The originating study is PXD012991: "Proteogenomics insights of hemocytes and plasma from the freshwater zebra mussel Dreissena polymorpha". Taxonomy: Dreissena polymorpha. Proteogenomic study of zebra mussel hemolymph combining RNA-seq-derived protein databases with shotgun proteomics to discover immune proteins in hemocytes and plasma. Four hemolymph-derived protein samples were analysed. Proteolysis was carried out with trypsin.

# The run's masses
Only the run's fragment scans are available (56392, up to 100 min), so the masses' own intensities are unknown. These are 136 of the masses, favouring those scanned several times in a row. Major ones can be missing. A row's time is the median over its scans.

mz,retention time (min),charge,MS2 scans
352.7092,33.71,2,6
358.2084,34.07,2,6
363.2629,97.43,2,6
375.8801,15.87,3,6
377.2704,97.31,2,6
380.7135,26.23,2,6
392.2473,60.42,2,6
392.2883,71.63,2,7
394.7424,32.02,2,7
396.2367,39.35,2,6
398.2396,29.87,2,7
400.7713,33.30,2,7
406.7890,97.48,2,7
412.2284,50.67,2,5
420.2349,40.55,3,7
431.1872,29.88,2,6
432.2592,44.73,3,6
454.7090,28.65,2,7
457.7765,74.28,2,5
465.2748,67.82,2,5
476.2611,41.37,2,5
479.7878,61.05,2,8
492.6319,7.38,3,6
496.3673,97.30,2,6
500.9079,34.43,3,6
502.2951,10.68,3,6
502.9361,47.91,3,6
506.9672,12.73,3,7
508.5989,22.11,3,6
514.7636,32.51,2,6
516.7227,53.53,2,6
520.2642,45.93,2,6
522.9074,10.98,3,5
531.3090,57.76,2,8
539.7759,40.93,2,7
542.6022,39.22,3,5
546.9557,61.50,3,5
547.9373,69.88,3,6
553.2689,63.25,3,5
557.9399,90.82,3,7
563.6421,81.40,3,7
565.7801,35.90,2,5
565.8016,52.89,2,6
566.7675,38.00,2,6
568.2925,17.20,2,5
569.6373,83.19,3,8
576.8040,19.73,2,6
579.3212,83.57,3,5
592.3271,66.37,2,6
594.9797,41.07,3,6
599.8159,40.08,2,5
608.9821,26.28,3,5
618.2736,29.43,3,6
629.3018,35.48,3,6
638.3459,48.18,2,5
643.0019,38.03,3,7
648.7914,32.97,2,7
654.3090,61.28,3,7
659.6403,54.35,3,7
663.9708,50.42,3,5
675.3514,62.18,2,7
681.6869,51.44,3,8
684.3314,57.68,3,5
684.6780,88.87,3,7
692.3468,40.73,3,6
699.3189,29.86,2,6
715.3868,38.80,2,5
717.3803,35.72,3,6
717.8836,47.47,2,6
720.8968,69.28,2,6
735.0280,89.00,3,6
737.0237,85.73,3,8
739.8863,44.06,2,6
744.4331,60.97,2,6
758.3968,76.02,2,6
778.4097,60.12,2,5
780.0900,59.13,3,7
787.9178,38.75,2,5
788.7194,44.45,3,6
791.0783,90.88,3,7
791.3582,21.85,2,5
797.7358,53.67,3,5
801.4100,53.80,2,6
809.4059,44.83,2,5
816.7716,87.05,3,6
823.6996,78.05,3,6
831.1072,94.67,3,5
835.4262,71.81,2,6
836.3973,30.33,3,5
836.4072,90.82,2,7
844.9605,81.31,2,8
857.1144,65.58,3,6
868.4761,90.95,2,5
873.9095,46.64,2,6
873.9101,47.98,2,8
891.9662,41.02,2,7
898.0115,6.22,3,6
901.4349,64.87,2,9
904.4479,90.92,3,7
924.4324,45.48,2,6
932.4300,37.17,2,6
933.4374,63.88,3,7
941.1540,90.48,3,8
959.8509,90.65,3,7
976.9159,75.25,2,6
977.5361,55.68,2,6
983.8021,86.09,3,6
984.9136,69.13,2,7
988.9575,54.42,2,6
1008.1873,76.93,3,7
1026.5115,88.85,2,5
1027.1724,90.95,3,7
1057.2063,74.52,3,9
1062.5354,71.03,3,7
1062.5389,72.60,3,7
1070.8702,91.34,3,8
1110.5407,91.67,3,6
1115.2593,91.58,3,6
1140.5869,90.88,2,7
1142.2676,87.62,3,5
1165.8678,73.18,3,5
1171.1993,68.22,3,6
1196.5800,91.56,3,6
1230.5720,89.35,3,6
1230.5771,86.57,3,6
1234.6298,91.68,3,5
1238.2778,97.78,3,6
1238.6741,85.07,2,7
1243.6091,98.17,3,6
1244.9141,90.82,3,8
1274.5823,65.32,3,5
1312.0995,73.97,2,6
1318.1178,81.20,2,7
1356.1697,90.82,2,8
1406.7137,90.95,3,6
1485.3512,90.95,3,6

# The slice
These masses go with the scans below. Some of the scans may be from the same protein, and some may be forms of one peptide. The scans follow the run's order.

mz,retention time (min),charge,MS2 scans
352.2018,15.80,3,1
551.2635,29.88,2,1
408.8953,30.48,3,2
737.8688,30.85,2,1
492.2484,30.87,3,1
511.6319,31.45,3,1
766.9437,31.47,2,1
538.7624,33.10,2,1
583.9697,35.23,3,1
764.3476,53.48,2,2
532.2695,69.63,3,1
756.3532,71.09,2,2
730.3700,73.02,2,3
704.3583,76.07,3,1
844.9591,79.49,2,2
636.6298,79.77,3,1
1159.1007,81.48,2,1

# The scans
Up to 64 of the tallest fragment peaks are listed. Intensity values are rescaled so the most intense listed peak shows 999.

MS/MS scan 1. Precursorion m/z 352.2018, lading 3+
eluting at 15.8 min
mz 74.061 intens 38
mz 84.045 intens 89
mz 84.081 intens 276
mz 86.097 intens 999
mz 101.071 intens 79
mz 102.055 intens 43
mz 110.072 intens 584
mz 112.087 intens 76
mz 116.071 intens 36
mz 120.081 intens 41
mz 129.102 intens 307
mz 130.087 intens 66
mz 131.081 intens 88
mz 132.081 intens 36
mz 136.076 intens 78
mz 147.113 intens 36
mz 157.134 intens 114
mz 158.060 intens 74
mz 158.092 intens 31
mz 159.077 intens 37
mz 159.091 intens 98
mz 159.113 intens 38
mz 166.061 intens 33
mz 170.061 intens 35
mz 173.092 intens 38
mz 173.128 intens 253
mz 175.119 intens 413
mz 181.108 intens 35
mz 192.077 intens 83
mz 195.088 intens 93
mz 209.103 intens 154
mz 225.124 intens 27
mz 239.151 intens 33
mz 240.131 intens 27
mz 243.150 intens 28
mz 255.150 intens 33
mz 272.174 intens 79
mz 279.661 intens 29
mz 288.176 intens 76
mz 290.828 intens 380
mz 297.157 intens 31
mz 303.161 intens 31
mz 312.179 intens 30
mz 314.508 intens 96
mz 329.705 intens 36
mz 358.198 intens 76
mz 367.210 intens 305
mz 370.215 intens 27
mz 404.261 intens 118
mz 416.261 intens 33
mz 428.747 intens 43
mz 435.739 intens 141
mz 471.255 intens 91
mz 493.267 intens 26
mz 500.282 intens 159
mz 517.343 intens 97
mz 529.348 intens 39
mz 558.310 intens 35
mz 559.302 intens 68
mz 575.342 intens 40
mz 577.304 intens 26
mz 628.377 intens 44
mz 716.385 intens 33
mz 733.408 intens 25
Putative peptide: IAHGTPFRR, almost certain
Identified fragments: 86.097 immonium L/I, 110.072 immonium H, 175.119 y(1), 290.828 y(7)^3, 367.210 y(6)^2, 209.103 int AH, 435.739 y(7)^2, 157.134 a(2), 314.508 y(8)^3, 195.088 int HG, 471.255 y(8)^2, 131.081 int GT-28, 288.176 y(4)^2, 112.087 immonium R-17, 358.198 y(6)-18^2, 559.302 b(6)-18, 120.081 immonium F, 575.342 y(4), 74.061 immonium T, 159.077 int GT, 181.108 int AH-28, 558.310 y(4)-17, 716.385 y(6)-17, 158.092 y(1)-17, 279.661 y(4)-17^2, 577.304 b(6), 733.408 y(6)

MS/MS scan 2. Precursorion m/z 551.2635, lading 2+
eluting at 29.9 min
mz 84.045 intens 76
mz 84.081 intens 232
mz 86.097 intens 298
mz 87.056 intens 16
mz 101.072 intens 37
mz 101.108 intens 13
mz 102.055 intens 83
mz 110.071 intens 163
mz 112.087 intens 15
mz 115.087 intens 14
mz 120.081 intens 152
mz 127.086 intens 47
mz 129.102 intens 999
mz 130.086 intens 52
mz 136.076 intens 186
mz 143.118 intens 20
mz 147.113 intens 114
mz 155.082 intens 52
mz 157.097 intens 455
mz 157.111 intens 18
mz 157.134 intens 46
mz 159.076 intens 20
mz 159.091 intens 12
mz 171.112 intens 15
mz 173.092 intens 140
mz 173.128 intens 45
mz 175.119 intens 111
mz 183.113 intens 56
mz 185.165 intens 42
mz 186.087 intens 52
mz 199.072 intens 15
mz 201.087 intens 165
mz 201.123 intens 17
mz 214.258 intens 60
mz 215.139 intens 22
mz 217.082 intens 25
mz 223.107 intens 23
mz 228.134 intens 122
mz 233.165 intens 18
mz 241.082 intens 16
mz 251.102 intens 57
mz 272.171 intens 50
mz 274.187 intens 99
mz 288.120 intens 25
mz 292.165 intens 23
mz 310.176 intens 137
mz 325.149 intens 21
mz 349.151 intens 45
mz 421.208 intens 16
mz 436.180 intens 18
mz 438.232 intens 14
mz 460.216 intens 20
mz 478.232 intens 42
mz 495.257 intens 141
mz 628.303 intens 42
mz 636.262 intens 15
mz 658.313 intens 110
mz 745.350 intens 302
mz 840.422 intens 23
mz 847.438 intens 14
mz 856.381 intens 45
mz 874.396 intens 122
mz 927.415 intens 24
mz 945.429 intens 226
Putative peptide: GVAESYGQYK, almost certain
Identified fragments: 129.102 a(2), 157.097 b(2), 745.350 y(6), 84.081 immonium K-17, 945.429 y(8), 136.076 immonium Y, 201.087 int AE, 495.257 y(4), 173.092 int AE-28, 310.176 y(2), 874.396 y(7), 228.134 b(3), 147.113 y(1), 658.313 y(5), 102.055 immonium E, 84.045 immonium E-18, 251.102 int SY, 186.087 int GQ, 130.086 y(1)-17, 349.151 int YGQ, 856.381 y(7)-18, 478.232 y(4)-17, 101.072 immonium Q, 217.082 int ES, 288.120 int AES, 927.415 y(8)-18, 292.165 y(2)-18, 223.107 int SY-28, 143.118 int VA-28, 436.180 int SYGQ, 421.208 y(3)-17, 199.072 int ES-18, 171.112 int VA, 438.232 y(3), 101.108 immonium K

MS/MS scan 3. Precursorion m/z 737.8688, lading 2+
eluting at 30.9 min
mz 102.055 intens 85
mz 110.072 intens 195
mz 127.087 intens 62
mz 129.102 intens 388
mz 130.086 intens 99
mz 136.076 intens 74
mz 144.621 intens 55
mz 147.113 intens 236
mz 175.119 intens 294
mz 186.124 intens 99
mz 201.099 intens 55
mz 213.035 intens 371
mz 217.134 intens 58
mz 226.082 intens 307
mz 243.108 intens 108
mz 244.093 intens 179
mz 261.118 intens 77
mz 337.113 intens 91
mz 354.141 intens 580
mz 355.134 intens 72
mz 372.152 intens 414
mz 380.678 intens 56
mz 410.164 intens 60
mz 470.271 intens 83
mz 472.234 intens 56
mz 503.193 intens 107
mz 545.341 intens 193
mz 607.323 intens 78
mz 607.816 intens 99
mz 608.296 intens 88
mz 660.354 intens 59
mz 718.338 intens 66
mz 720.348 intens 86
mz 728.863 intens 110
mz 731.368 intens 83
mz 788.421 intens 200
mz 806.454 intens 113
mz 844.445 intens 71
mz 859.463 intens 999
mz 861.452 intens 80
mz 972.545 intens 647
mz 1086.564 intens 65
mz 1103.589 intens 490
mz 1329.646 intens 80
Putative peptide: ENQMIAQDRLEK, almost certain
Identified fragments: 859.463 y(7), 972.545 y(8), 354.141 b(3)-18, 1103.589 y(9), 372.152 b(3), 129.102 y(1)-18, 226.082 b(2)-18, 147.113 y(1), 788.421 y(6), 545.341 y(4), 244.093 b(2), 728.863 precursor-18^2, 243.108 int NQ, 503.193 b(4), 130.086 y(1)-17, 607.816 y(10)-17^2, 102.055 a(1), 607.323 y(10)-18^2, 1086.564 y(9)-17

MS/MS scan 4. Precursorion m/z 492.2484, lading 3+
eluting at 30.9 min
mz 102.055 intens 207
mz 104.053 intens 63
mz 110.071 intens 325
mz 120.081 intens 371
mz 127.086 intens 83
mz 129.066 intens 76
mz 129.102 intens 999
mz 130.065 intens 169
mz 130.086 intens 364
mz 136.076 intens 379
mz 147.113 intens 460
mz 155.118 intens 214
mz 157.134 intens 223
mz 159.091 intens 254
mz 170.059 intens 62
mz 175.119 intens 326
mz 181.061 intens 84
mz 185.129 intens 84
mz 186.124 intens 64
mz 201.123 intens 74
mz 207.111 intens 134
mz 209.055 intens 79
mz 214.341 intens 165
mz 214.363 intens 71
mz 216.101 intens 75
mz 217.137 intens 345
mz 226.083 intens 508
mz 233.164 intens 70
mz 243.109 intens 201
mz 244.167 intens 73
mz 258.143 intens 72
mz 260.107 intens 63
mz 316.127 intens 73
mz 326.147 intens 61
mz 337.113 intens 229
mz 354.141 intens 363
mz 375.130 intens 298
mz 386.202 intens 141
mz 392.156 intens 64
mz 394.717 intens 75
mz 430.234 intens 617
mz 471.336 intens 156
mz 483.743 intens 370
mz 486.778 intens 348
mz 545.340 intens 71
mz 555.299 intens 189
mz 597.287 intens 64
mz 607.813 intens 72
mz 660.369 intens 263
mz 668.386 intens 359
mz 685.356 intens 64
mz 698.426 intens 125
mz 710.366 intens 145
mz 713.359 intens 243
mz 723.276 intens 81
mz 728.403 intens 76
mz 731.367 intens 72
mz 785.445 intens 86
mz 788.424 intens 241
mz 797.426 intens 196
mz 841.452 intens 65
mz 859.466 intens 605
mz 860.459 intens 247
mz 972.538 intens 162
The same neutral mass as scan 3, in a different charge state and at about the same time. The peaks in common include that scan's y(1), y(4), y(6) and y(7).
Putative peptide: ENQMIAQDRLEK, almost certain
Identified fragments: 129.102 y(1)-18, 430.234 y(7)^2, 859.466 y(7), 226.083 b(2)-18, 147.113 y(1), 130.086 y(1)-17, 354.141 b(3)-18, 486.778 y(8)^2, 660.369 y(5), 788.424 y(6), 102.055 a(1), 386.202 y(6)-17^2, 394.717 y(6)^2, 258.143 y(2)-18, 607.813 y(10)-17^2, 545.340 y(4), 841.452 y(7)-18, 104.053 immonium M

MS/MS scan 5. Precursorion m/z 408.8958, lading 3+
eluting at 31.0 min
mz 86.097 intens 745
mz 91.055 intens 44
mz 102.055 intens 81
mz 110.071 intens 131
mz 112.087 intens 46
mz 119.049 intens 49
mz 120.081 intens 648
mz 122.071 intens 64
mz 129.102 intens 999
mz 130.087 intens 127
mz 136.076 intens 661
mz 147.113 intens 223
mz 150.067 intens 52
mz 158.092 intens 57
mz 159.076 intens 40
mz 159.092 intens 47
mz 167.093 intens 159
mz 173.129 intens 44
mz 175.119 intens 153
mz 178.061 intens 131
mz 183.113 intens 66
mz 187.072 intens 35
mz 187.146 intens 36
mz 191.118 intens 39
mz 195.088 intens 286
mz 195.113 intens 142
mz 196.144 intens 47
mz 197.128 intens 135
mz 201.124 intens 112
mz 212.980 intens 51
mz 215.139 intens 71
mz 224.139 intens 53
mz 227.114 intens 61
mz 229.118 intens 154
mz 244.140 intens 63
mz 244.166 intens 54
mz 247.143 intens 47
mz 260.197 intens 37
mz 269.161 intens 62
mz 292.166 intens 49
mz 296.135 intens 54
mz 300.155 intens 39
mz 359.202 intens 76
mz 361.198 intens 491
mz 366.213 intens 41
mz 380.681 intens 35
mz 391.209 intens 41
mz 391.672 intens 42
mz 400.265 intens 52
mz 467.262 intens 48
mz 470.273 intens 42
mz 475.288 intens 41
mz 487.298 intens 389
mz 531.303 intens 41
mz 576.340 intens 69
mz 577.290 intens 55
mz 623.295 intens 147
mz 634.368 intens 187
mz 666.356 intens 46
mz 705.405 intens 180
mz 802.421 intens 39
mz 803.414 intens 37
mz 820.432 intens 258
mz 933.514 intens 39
Putative peptide: YKIDAFSRPK, almost certain
Identified fragments: 129.102 y(1)-18, 86.097 immonium L/I, 136.076 immonium Y, 120.081 immonium F, 487.298 y(4), 820.432 y(7), 147.113 y(1), 634.368 y(5), 705.405 y(6), 229.118 int ID, 130.087 y(1)-17, 201.124 int ID-28, 244.140 int SR, 244.166 y(2), 400.265 y(3), 292.166 b(2), 467.262 y(8)^2, 112.087 immonium R-17, 470.273 y(4)-17, 531.303 y(9)^2, 391.209 int FSR, 159.076 int DA-28, 802.421 y(7)-18, 933.514 y(8), 300.155 int IDA, 803.414 y(7)-17, 187.072 int DA

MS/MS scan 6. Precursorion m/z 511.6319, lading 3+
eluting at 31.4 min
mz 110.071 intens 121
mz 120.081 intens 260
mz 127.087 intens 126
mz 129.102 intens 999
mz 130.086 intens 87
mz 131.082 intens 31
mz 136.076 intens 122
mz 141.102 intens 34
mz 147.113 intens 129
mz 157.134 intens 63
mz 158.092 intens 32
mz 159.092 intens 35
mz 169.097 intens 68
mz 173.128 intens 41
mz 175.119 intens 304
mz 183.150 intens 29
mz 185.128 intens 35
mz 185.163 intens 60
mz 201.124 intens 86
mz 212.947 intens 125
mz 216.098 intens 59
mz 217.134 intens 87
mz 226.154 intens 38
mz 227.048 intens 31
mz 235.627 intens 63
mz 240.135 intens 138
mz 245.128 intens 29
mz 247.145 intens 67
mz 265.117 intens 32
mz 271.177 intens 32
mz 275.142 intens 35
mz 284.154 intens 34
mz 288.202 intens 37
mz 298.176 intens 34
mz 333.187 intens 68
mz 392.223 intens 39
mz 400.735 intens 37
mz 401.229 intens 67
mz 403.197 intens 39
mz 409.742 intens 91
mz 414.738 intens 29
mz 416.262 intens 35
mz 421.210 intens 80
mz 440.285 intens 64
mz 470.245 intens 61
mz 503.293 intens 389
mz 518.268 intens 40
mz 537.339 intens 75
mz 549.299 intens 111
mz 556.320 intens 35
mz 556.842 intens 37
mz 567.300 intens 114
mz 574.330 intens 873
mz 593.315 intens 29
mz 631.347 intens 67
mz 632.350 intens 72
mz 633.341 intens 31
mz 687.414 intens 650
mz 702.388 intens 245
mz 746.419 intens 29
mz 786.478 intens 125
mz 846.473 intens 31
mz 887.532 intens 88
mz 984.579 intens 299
Putative peptide: KYEKPTVLASQIR, almost certain
Identified fragments: 574.330 y(5), 687.414 y(6), 503.293 y(4), 175.119 y(1), 984.579 y(9), 786.478 y(7), 136.076 immonium Y, 549.299 b(4), 887.532 y(8), 201.124 int TV, 421.210 b(3), 157.134 int LA-28, 216.098 int SQ, 173.128 int TV-28, 403.197 b(3)-18, 226.154 int KP, 288.202 y(2), 556.842 y(10)^2, 556.320 y(5)-18, 185.128 int LA, 416.262 y(3), 298.176 int PTV, 271.177 y(2)-17, 158.092 y(1)-17, 846.473 b(7), 414.738 b(7)-18^2

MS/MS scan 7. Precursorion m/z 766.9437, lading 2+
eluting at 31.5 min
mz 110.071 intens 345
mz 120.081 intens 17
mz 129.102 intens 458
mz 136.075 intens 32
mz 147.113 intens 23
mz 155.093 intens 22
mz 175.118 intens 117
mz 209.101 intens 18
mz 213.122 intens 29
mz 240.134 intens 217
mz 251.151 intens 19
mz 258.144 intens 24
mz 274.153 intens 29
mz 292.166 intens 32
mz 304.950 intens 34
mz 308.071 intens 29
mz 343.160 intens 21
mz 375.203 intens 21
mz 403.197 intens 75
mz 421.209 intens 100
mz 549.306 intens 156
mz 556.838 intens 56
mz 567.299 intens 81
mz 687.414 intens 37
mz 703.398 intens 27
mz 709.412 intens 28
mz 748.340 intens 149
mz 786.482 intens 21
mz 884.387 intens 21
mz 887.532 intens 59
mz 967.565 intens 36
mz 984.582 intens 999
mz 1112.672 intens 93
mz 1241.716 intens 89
The same neutral mass as scan 6, at another charge and at about the same time. Recurring here: that scan's b(3), b(4), y(1), y(6), y(7), y(8), y(9) and y(10)^2.
Putative peptide: KYEKPTVLASQIR, almost certain
Identified fragments: 984.582 y(9), 240.134 int EK-18, 549.306 b(4), 175.118 y(1), 421.209 b(3), 1112.672 y(10), 1241.716 y(11), 403.197 b(3)-18, 887.532 y(8), 556.838 y(10)^2, 687.414 y(6), 967.565 y(9)-17, 292.166 b(2), 136.075 immonium Y, 274.153 b(2)-18, 258.144 int EK, 786.482 y(7)

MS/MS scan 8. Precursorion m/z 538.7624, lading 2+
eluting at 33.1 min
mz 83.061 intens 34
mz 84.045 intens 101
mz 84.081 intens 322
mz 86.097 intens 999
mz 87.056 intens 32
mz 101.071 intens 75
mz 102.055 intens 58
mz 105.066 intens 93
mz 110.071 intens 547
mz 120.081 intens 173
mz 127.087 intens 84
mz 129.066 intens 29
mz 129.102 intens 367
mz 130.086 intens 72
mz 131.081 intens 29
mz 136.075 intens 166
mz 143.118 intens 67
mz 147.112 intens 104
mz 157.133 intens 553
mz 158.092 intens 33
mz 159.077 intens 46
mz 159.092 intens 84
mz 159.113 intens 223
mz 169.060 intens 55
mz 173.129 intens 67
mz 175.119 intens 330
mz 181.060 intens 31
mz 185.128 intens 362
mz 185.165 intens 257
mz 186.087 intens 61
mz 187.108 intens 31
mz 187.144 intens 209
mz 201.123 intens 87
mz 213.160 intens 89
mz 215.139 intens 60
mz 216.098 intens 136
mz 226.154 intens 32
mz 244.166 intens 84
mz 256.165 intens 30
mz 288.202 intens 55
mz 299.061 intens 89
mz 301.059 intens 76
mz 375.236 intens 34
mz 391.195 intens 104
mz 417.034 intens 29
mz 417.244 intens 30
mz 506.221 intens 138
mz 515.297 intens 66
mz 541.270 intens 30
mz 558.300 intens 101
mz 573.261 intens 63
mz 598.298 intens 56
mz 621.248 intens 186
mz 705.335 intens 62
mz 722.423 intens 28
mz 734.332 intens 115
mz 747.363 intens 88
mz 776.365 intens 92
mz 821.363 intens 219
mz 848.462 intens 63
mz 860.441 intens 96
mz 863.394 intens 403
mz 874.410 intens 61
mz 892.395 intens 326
Putative peptide: ALASIDDSER, almost certain
Identified fragments: 86.097 immonium L/I, 157.133 a(2), 185.128 b(2), 175.119 y(1), 892.395 y(8), 821.363 y(7), 621.248 y(5), 506.221 y(4), 734.332 y(6), 391.195 y(3), 84.045 immonium E-18, 102.055 immonium E, 158.092 y(1)-17, 256.165 b(3)

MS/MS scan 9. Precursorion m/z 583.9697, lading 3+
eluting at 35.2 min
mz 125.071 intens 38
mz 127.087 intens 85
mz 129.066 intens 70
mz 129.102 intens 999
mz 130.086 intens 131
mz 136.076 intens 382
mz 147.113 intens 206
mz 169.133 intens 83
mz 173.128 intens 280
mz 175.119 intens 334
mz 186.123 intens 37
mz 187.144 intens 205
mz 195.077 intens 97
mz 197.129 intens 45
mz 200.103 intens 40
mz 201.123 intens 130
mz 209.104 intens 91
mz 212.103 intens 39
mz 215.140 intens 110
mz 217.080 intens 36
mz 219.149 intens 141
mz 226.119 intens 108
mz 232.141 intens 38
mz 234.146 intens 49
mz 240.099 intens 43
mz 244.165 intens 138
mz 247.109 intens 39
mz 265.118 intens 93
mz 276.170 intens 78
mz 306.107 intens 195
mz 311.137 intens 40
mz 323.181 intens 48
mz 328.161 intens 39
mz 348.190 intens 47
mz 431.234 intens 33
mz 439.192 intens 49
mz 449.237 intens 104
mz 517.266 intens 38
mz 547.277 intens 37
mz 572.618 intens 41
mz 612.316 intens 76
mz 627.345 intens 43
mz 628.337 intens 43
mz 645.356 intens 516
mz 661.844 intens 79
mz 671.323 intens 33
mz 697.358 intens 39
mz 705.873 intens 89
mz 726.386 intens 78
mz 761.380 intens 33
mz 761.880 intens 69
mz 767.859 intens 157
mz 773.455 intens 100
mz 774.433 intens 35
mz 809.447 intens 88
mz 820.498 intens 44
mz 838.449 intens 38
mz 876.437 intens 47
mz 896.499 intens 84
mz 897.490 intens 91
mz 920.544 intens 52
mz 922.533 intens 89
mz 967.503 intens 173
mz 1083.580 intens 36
Putative peptide: NPQAQQYFKPVTNSK, almost certain
Identified fragments: 129.102 y(1)-18, 645.356 y(6), 136.076 immonium Y, 147.113 y(1), 130.086 y(1)-17, 449.237 y(4), 773.455 y(7), 195.077 b(2)-17, 705.873 y(12)^2, 661.844 y(11)-17^2, 234.146 y(2), 323.181 y(6)^2, 348.190 y(3), 627.345 y(6)-18, 628.337 y(6)-17, 328.161 int QAQ, 212.103 b(2), 697.358 y(12)-17^2, 1083.580 y(9), 761.380 y(13)-17^2

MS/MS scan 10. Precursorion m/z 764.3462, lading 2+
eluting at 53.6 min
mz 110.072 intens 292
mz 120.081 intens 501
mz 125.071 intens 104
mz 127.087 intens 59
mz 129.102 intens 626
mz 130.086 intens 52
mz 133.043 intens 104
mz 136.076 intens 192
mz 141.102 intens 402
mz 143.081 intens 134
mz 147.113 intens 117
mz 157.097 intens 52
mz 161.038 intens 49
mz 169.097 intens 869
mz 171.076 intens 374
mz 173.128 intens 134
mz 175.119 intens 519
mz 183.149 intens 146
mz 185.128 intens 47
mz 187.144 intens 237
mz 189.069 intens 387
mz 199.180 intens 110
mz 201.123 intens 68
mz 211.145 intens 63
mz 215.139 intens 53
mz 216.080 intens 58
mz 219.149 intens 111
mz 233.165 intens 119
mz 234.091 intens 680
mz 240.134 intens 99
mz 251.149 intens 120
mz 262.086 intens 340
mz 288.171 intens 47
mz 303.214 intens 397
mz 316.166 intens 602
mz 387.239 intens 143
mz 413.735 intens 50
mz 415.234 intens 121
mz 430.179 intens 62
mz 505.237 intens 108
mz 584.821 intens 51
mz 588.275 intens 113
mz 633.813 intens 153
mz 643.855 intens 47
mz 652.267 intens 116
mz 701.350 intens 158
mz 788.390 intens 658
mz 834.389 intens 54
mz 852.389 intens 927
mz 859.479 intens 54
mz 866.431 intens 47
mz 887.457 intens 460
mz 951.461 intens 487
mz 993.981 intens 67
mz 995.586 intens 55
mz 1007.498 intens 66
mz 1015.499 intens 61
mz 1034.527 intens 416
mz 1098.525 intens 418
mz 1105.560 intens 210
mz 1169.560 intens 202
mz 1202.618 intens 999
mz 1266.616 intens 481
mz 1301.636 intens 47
Putative peptide: C(+57.02)TPAFVSLM(+15.99)ENSR, highly likely
Identified fragments: 1202.618 y(11)-64, 852.389 y(7), 234.091 a(2), 788.390 y(7)-64, 316.166 int PAF, 175.119 y(1), 120.081 immonium F, 951.461 y(8), 1266.616 y(11), 887.457 y(8)-64, 1098.525 y(9), 1034.527 y(9)-64, 262.086 b(2), 1105.560 y(10)-64, 1169.560 y(10), 633.813 y(11)^2, 415.234 int PAFV, 652.267 y(5), 588.275 y(5)-64, 505.237 y(4), 133.043 a(1), 430.179 b(4)

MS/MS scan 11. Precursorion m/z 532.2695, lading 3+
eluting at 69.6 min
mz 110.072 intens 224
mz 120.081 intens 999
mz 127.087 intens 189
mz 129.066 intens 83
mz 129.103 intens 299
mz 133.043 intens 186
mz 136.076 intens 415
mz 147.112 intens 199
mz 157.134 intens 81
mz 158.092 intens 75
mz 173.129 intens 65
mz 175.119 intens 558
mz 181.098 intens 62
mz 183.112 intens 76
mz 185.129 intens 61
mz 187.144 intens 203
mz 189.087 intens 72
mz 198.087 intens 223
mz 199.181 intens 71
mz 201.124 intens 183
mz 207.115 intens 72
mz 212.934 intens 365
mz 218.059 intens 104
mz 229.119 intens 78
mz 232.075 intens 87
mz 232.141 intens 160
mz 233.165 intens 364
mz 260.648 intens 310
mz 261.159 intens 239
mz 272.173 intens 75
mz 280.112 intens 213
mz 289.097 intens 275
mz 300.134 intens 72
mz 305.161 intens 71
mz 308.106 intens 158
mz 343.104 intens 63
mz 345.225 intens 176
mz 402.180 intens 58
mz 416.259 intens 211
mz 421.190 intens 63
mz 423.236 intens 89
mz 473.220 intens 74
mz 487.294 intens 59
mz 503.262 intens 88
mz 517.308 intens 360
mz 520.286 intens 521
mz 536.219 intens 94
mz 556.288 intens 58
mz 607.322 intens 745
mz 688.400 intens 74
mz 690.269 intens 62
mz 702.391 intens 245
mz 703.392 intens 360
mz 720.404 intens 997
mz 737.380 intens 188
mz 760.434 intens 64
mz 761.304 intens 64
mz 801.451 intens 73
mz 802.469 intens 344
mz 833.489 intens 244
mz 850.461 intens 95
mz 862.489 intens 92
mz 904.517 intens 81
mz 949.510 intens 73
Putative peptide: GC(+57.02)ALQC(+57.02)AILSPTFR at M+1, almost certain
Identified fragments: 120.081 immonium F, 720.404 y(6), 607.322 y(5), 175.119 y(1), 520.286 y(4), 703.392 y(6)-18 isotope, 260.648 y(4)^2, 289.097 b(3), 702.391 y(6)-18, 833.489 y(7), 133.043 immonium C(cam), 201.124 int LS, 218.059 b(2), 423.236 y(3), 503.262 y(4)-17, 232.075 int C(+57.02)A, 904.517 y(8), 157.134 int AL-28, 183.112 int LS-18, 158.092 y(1)-17, 473.220 int C(+57.02)ALQ, 305.161 y(2)-17, 173.129 int LS-28, 761.304 b(7), 690.269 b(6), 185.129 int AL, 402.180 b(4)

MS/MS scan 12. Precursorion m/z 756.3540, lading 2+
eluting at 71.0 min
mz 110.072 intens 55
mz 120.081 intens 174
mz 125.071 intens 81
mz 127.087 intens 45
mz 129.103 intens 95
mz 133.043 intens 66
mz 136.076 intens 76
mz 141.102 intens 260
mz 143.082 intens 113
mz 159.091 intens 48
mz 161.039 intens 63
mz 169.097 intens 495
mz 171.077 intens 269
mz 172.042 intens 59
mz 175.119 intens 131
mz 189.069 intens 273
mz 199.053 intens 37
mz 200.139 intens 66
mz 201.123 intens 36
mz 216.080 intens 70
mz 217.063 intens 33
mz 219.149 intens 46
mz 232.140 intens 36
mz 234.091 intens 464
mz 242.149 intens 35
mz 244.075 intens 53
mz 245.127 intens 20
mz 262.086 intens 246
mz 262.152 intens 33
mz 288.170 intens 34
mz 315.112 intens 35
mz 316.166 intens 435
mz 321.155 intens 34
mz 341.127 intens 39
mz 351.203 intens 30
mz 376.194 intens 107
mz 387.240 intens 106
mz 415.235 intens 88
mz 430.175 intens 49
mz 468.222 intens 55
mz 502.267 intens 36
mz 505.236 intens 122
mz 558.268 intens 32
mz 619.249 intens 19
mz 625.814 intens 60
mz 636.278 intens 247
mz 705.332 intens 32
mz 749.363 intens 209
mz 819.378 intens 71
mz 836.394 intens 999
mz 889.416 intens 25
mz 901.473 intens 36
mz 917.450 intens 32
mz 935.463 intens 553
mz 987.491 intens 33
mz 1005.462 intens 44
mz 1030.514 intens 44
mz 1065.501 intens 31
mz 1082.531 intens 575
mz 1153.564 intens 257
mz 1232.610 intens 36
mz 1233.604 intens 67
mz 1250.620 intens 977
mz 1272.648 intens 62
Compared with scan 10, the neutral mass is about 15.98 Da lighter. The peaks in common include that scan's b(2), b(4), y(1) and y(4). Moved by the same mass: scan 10's y(5) to 636.278, y(7) to 836.394, y(8) to 935.463, y(9) to 1082.531, y(10) to 1153.564.
Putative peptide: C(+57.02)TPAFVSLMENSR, almost certain
Identified fragments: 836.394 y(7), 1250.620 y(11), 1082.531 y(9), 935.463 y(8), 169.097 int PA, 234.091 a(2), 316.166 int PAF, 141.102 int PA-28, 1153.564 y(10), 636.278 y(5), 262.086 b(2), 749.363 y(6), 120.081 immonium F, 175.119 y(1), 505.236 y(4), 376.194 y(3), 415.235 int PAFV, 1233.604 y(11)-17, 133.043 a(1), 625.814 y(11)^2, 244.075 b(2)-18, 430.175 b(4), 341.127 b(3)-18, 201.123 int SL, 1232.610 y(11)-18, 502.267 int PAFVS, 262.152 y(2), 917.450 y(8)-18, 1065.501 y(9)-17, 245.127 y(2)-17, 619.249 y(5)-17

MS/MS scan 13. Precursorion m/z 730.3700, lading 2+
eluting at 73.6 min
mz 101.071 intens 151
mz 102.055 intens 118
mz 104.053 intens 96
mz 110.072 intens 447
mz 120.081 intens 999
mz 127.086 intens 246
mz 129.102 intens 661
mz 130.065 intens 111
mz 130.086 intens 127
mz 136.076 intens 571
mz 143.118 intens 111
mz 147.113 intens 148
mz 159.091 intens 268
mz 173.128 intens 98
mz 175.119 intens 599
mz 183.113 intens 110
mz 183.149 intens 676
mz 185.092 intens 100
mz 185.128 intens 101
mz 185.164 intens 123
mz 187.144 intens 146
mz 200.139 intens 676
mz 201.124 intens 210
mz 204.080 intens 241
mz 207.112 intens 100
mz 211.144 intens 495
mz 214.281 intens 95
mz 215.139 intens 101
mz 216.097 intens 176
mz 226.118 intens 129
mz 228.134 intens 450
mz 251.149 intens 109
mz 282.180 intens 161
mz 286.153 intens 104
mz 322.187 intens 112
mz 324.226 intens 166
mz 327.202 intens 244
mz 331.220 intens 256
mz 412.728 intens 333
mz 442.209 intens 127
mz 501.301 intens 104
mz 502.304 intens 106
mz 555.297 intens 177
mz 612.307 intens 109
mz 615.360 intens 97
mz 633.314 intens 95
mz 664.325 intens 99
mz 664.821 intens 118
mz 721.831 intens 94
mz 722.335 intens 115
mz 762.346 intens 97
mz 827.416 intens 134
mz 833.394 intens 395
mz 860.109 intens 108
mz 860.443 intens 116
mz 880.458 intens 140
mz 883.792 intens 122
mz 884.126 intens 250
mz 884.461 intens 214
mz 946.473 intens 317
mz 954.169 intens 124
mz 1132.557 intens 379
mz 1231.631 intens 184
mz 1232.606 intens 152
Putative peptide: NIVWIAEC(+57.02)VAQR at M+1, highly likely
Identified fragments: 200.139 a(2), 175.119 y(1), 228.134 b(2), 833.394 y(7), 1132.557 y(9), 946.473 y(8), 159.091 immonium W, 327.202 b(3), 1231.631 y(10), 101.071 immonium Q, 102.055 immonium E, 286.153 y(2)-17, 633.314 y(5)

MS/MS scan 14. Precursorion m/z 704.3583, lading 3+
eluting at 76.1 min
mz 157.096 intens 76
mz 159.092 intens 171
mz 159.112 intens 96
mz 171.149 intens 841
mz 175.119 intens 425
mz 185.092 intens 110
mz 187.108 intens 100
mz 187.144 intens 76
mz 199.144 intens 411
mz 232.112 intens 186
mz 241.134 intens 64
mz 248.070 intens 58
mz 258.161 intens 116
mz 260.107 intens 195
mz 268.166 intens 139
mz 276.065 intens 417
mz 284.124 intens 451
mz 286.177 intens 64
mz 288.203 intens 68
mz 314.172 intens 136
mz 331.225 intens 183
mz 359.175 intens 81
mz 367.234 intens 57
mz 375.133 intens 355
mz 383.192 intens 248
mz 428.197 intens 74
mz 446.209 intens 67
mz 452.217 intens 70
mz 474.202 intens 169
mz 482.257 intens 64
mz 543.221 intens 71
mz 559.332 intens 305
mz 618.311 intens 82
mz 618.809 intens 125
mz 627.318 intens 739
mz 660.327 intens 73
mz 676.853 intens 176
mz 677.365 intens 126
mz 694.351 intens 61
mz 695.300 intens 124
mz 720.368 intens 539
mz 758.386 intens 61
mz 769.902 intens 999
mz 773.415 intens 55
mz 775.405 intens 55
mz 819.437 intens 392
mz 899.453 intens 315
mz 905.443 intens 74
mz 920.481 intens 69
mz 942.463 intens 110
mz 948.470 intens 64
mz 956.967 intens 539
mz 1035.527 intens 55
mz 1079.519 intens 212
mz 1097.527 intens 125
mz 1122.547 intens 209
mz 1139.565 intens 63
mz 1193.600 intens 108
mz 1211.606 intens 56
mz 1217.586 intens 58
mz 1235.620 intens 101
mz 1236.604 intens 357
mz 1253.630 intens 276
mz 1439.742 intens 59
Putative peptide: VVDC(+57.02)VVSVPSFFTDVERR, almost certain
Identified fragments: 769.902 y(13)^2, 171.149 a(2), 627.318 y(10)^2, 956.967 y(16)^2, 720.368 y(12)^2, 175.119 y(1), 276.065 int DC(+57.02), 199.144 b(2), 819.437 y(14)^2, 1236.604 y(10)-17, 375.133 int VDC(+57.02), 899.453 y(15)^2, 559.332 y(4), 1253.630 y(10), 260.107 int C(+57.02)V, 232.112 int C(+57.02)V-28, 331.225 y(2), 676.853 y(11)^2, 474.202 b(4), 314.172 b(3), 618.809 y(10)-17^2, 695.300 int PSFFTD, 185.092 int PS, 1235.620 y(10)-18, 187.108 int VS, 159.112 int VS-28, 618.311 y(10)-18^2, 359.175 int C(+57.02)VV, 157.096 int PS-28, 905.443 y(7)-17, 446.209 a(4), 286.177 a(3), 758.386 y(6)-17, 1439.742 y(12), 248.070 int DC(+57.02)-28, 775.405 y(6)

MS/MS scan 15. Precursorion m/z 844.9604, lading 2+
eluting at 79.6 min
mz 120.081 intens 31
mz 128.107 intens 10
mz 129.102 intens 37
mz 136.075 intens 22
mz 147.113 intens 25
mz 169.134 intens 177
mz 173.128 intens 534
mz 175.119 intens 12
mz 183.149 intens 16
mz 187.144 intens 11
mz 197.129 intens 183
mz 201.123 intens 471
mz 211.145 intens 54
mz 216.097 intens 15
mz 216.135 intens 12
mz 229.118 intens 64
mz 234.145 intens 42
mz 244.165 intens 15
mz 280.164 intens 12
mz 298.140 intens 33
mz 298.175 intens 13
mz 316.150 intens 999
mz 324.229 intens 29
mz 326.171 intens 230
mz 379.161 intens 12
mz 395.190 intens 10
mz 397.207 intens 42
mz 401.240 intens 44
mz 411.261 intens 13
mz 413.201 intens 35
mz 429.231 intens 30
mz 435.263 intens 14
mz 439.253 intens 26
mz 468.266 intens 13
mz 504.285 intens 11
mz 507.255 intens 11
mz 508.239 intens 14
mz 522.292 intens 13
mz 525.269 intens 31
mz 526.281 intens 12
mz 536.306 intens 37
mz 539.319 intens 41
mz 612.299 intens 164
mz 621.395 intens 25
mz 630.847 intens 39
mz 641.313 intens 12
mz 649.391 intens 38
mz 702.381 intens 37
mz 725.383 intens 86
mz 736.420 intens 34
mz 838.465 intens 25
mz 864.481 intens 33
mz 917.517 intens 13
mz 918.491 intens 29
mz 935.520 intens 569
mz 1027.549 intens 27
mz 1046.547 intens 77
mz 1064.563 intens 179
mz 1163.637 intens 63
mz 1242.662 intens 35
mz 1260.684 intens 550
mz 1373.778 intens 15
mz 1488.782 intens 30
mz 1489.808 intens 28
Putative peptide: SIDLPVEPLLSQYSK, almost certain
Identified fragments: 316.150 b(3), 935.520 y(8), 1260.684 y(11), 173.128 a(2), 201.123 b(2), 326.171 int DLP, 197.129 int PV, 1064.563 y(9), 169.134 int PV-28, 612.299 y(5), 725.383 y(6), 1046.547 y(9)-18, 229.118 int ID, 1163.637 y(10), 211.145 int LP, 401.240 a(4), 397.207 y(3), 234.145 y(2), 539.319 int PLLSQ, 630.847 y(11)^2, 649.391 int PVEPLL, 536.306 int PVEPL, 702.381 int PLLSQY, 129.102 y(1)-18, 1242.662 y(11)-18, 298.140 b(3)-18, 525.269 y(4), 1488.782 y(13), 429.231 b(4), 918.491 y(8)-17, 324.229 int PLL, 439.253 int IDLP, 838.465 y(7), 147.113 y(1), 136.075 immonium Y, 183.149 int LP-28, 216.097 int SQ, 1373.778 y(12), 508.239 y(4)-17, 468.266 y(8)^2, 411.261 int PLLS, 917.517 y(8)-18, 216.135 y(2)-18, 526.281 b(5), 379.161 int SQY, 507.255 y(4)-18

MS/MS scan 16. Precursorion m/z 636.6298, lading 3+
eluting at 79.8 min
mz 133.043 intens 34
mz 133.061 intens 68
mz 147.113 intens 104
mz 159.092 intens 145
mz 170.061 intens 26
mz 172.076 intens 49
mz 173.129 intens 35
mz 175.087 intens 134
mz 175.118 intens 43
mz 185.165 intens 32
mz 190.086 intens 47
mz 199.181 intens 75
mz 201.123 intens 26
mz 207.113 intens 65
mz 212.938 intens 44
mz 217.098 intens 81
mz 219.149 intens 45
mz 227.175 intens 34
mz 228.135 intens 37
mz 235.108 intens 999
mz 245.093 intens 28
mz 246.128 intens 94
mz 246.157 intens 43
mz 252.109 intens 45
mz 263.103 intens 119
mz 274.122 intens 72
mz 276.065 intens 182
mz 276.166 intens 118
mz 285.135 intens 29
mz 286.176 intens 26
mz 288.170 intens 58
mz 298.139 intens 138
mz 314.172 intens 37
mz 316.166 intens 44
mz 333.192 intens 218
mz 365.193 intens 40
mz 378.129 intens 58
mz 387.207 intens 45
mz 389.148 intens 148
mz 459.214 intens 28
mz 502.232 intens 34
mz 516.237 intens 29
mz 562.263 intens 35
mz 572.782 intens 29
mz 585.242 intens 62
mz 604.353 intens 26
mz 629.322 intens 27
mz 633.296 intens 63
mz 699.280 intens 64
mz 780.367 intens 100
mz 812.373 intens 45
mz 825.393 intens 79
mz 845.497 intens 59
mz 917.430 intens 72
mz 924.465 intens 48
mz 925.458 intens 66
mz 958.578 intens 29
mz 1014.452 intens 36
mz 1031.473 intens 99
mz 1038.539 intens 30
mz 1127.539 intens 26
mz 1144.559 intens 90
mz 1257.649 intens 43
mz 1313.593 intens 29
Putative peptide: DFDC(+57.02)LIINHFANDWK, almost certain
Identified fragments: 235.108 a(2), 333.192 y(2), 276.065 int DC(+57.02), 389.148 int DC(+57.02)L, 159.092 immonium W, 263.103 b(2), 147.113 y(1), 780.367 y(6), 1031.473 y(8), 246.128 int C(+57.02)L-28, 1144.559 y(9), 199.181 int LI-28, 274.122 int C(+57.02)L, 917.430 y(7), 633.296 y(5), 378.129 b(3), 387.207 int C(+57.02)LI, 252.109 int NH, 316.166 y(2)-17, 1257.649 y(10), 365.193 int INH, 228.135 int IN, 1014.452 y(8)-17, 562.263 y(4), 502.232 int DC(+57.02)LI, 133.043 immonium C(cam), 227.175 int LI, 572.782 y(9)^2, 516.237 y(8)^2, 285.135 int HF, 459.214 y(7)^2, 245.093 b(2)-18, 629.322 y(10)^2, 1127.539 y(9)-17

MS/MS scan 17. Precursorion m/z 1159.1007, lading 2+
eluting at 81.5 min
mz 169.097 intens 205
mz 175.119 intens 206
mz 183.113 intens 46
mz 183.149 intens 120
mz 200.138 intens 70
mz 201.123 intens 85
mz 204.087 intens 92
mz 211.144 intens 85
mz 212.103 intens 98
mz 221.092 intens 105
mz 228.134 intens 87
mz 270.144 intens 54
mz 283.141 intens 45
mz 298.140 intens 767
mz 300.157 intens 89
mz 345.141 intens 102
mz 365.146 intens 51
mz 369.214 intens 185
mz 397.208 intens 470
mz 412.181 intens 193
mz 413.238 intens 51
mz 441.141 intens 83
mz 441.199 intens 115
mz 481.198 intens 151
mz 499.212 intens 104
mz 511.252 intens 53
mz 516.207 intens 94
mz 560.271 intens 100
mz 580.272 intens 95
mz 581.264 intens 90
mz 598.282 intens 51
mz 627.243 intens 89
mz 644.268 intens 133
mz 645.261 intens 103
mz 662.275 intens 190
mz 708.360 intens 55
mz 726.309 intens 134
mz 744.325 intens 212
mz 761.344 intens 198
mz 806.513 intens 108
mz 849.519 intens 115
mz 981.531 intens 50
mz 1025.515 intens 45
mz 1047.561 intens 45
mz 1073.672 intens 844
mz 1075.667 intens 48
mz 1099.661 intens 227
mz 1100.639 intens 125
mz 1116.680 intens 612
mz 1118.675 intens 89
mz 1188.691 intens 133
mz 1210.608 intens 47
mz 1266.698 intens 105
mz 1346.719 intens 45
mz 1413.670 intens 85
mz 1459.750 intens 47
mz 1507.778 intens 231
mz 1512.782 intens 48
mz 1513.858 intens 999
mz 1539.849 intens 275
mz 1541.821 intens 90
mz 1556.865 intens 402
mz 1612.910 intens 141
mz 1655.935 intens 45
Putative peptide: YSNPAEVPIDDPGIGLFKITK(+43.01), less likely / YSNPAEVPIDDPGIGLFK(+43.01)ITK, less likely
The peaks do not settle the modification site.
Identified fragments (first sequence): 298.140 int PAE, 1116.680 y(10), 397.208 int PAEV, 1556.865 y(14), 1539.849 y(14)-17, 1099.661 y(10)-17, 744.325 b(7)-17, 761.344 b(7), 412.181 int NPAE, 662.275 b(6), 644.268 b(6)-18, 849.519 y(7), 441.199 int PIDD, 645.261 b(6)-17, 516.207 b(5)-17, 300.157 int AEV, 228.134 int GIG, 365.146 b(3), 283.141 int NPA, 1655.935 y(15), 1346.719 y(12)

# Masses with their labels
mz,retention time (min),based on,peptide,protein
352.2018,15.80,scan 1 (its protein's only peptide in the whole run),IAHGTPFRR,Agmatinase (A0A9D4FZD3) (rests on one peptide)
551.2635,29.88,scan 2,GVAESYGQYK,V-type proton ATPase subunit (A0A9D4B7X2)
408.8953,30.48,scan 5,YKIDAFSRPK,Uncharacterized protein (A0A9D4KHY8)
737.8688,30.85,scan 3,ENQMIAQDRLEK,Uncharacterized protein (A0A9D4KHY8)
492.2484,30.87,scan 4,ENQMIAQDRLEK,Uncharacterized protein (A0A9D4KHY8)
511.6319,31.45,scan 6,KYEKPTVLASQIR,Uncharacterized protein (A0A9D4KHY8)
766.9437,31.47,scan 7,KYEKPTVLASQIR,Uncharacterized protein (A0A9D4KHY8)
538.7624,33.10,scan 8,ALASIDDSER,t-SNARE coiled-coil homology domain-containing protein (A0A9D4LGD6)
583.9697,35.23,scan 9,NPQAQQYFKPVTNSK,t-SNARE coiled-coil homology domain-containing protein (A0A9D4LGD6)
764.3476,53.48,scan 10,C(+57.02)TPAFVSLM(+15.99)ENSR,Uncharacterized protein (A0A9D4KHY8)
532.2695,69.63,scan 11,GC(+57.02)ALQC(+57.02)AILSPTFR at M+1,Uncharacterized protein (A0A9D4KHY8)
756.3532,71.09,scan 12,C(+57.02)TPAFVSLMENSR,Uncharacterized protein (A0A9D4KHY8)
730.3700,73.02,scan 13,NIVWIAEC(+57.02)VAQR at M+1,V-type proton ATPase subunit (A0A9D4B7X2)
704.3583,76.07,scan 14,VVDC(+57.02)VVSVPSFFTDVERR,Uncharacterized protein (A0A9D4KHY8)
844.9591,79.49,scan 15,SIDLPVEPLLSQYSK,Uncharacterized protein (A0A9D4KHY8)
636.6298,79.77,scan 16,DFDC(+57.02)LIINHFANDWK,Uncharacterized protein (A0A9D4KHY8)
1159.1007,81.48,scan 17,YSNPAEVPIDDPGIGLFKITK(+43.01) (only a guess),"Uncharacterized protein (A0A9D4KHY8), if the peptide is right"

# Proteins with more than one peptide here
- Scans 2 and 13: 2 peptides of V-type proton ATPase subunit (DPMN_193103, A0A9D4B7X2). These scans cover residues 266-275 and 328-339 of its 351 residues.
- Scans 3, 4, 5, 6, 7, 10, 11, 12, 14, 15 and 16: 8 peptides of Uncharacterized protein (DPMN_113168, A0A9D4KHY8). These scans cover residues 34-46, 139-156, 237-251, 254-263, 377-390, 592-606, 616-627 and 772-784 of its 855 residues. Scan 17 may belong here too.
- Scans 8 and 9: 2 peptides of t-SNARE coiled-coil homology domain-containing protein (DPMN_100216, A0A9D4LGD6). These scans cover residues 58-67 and 181-195 of its 258 residues.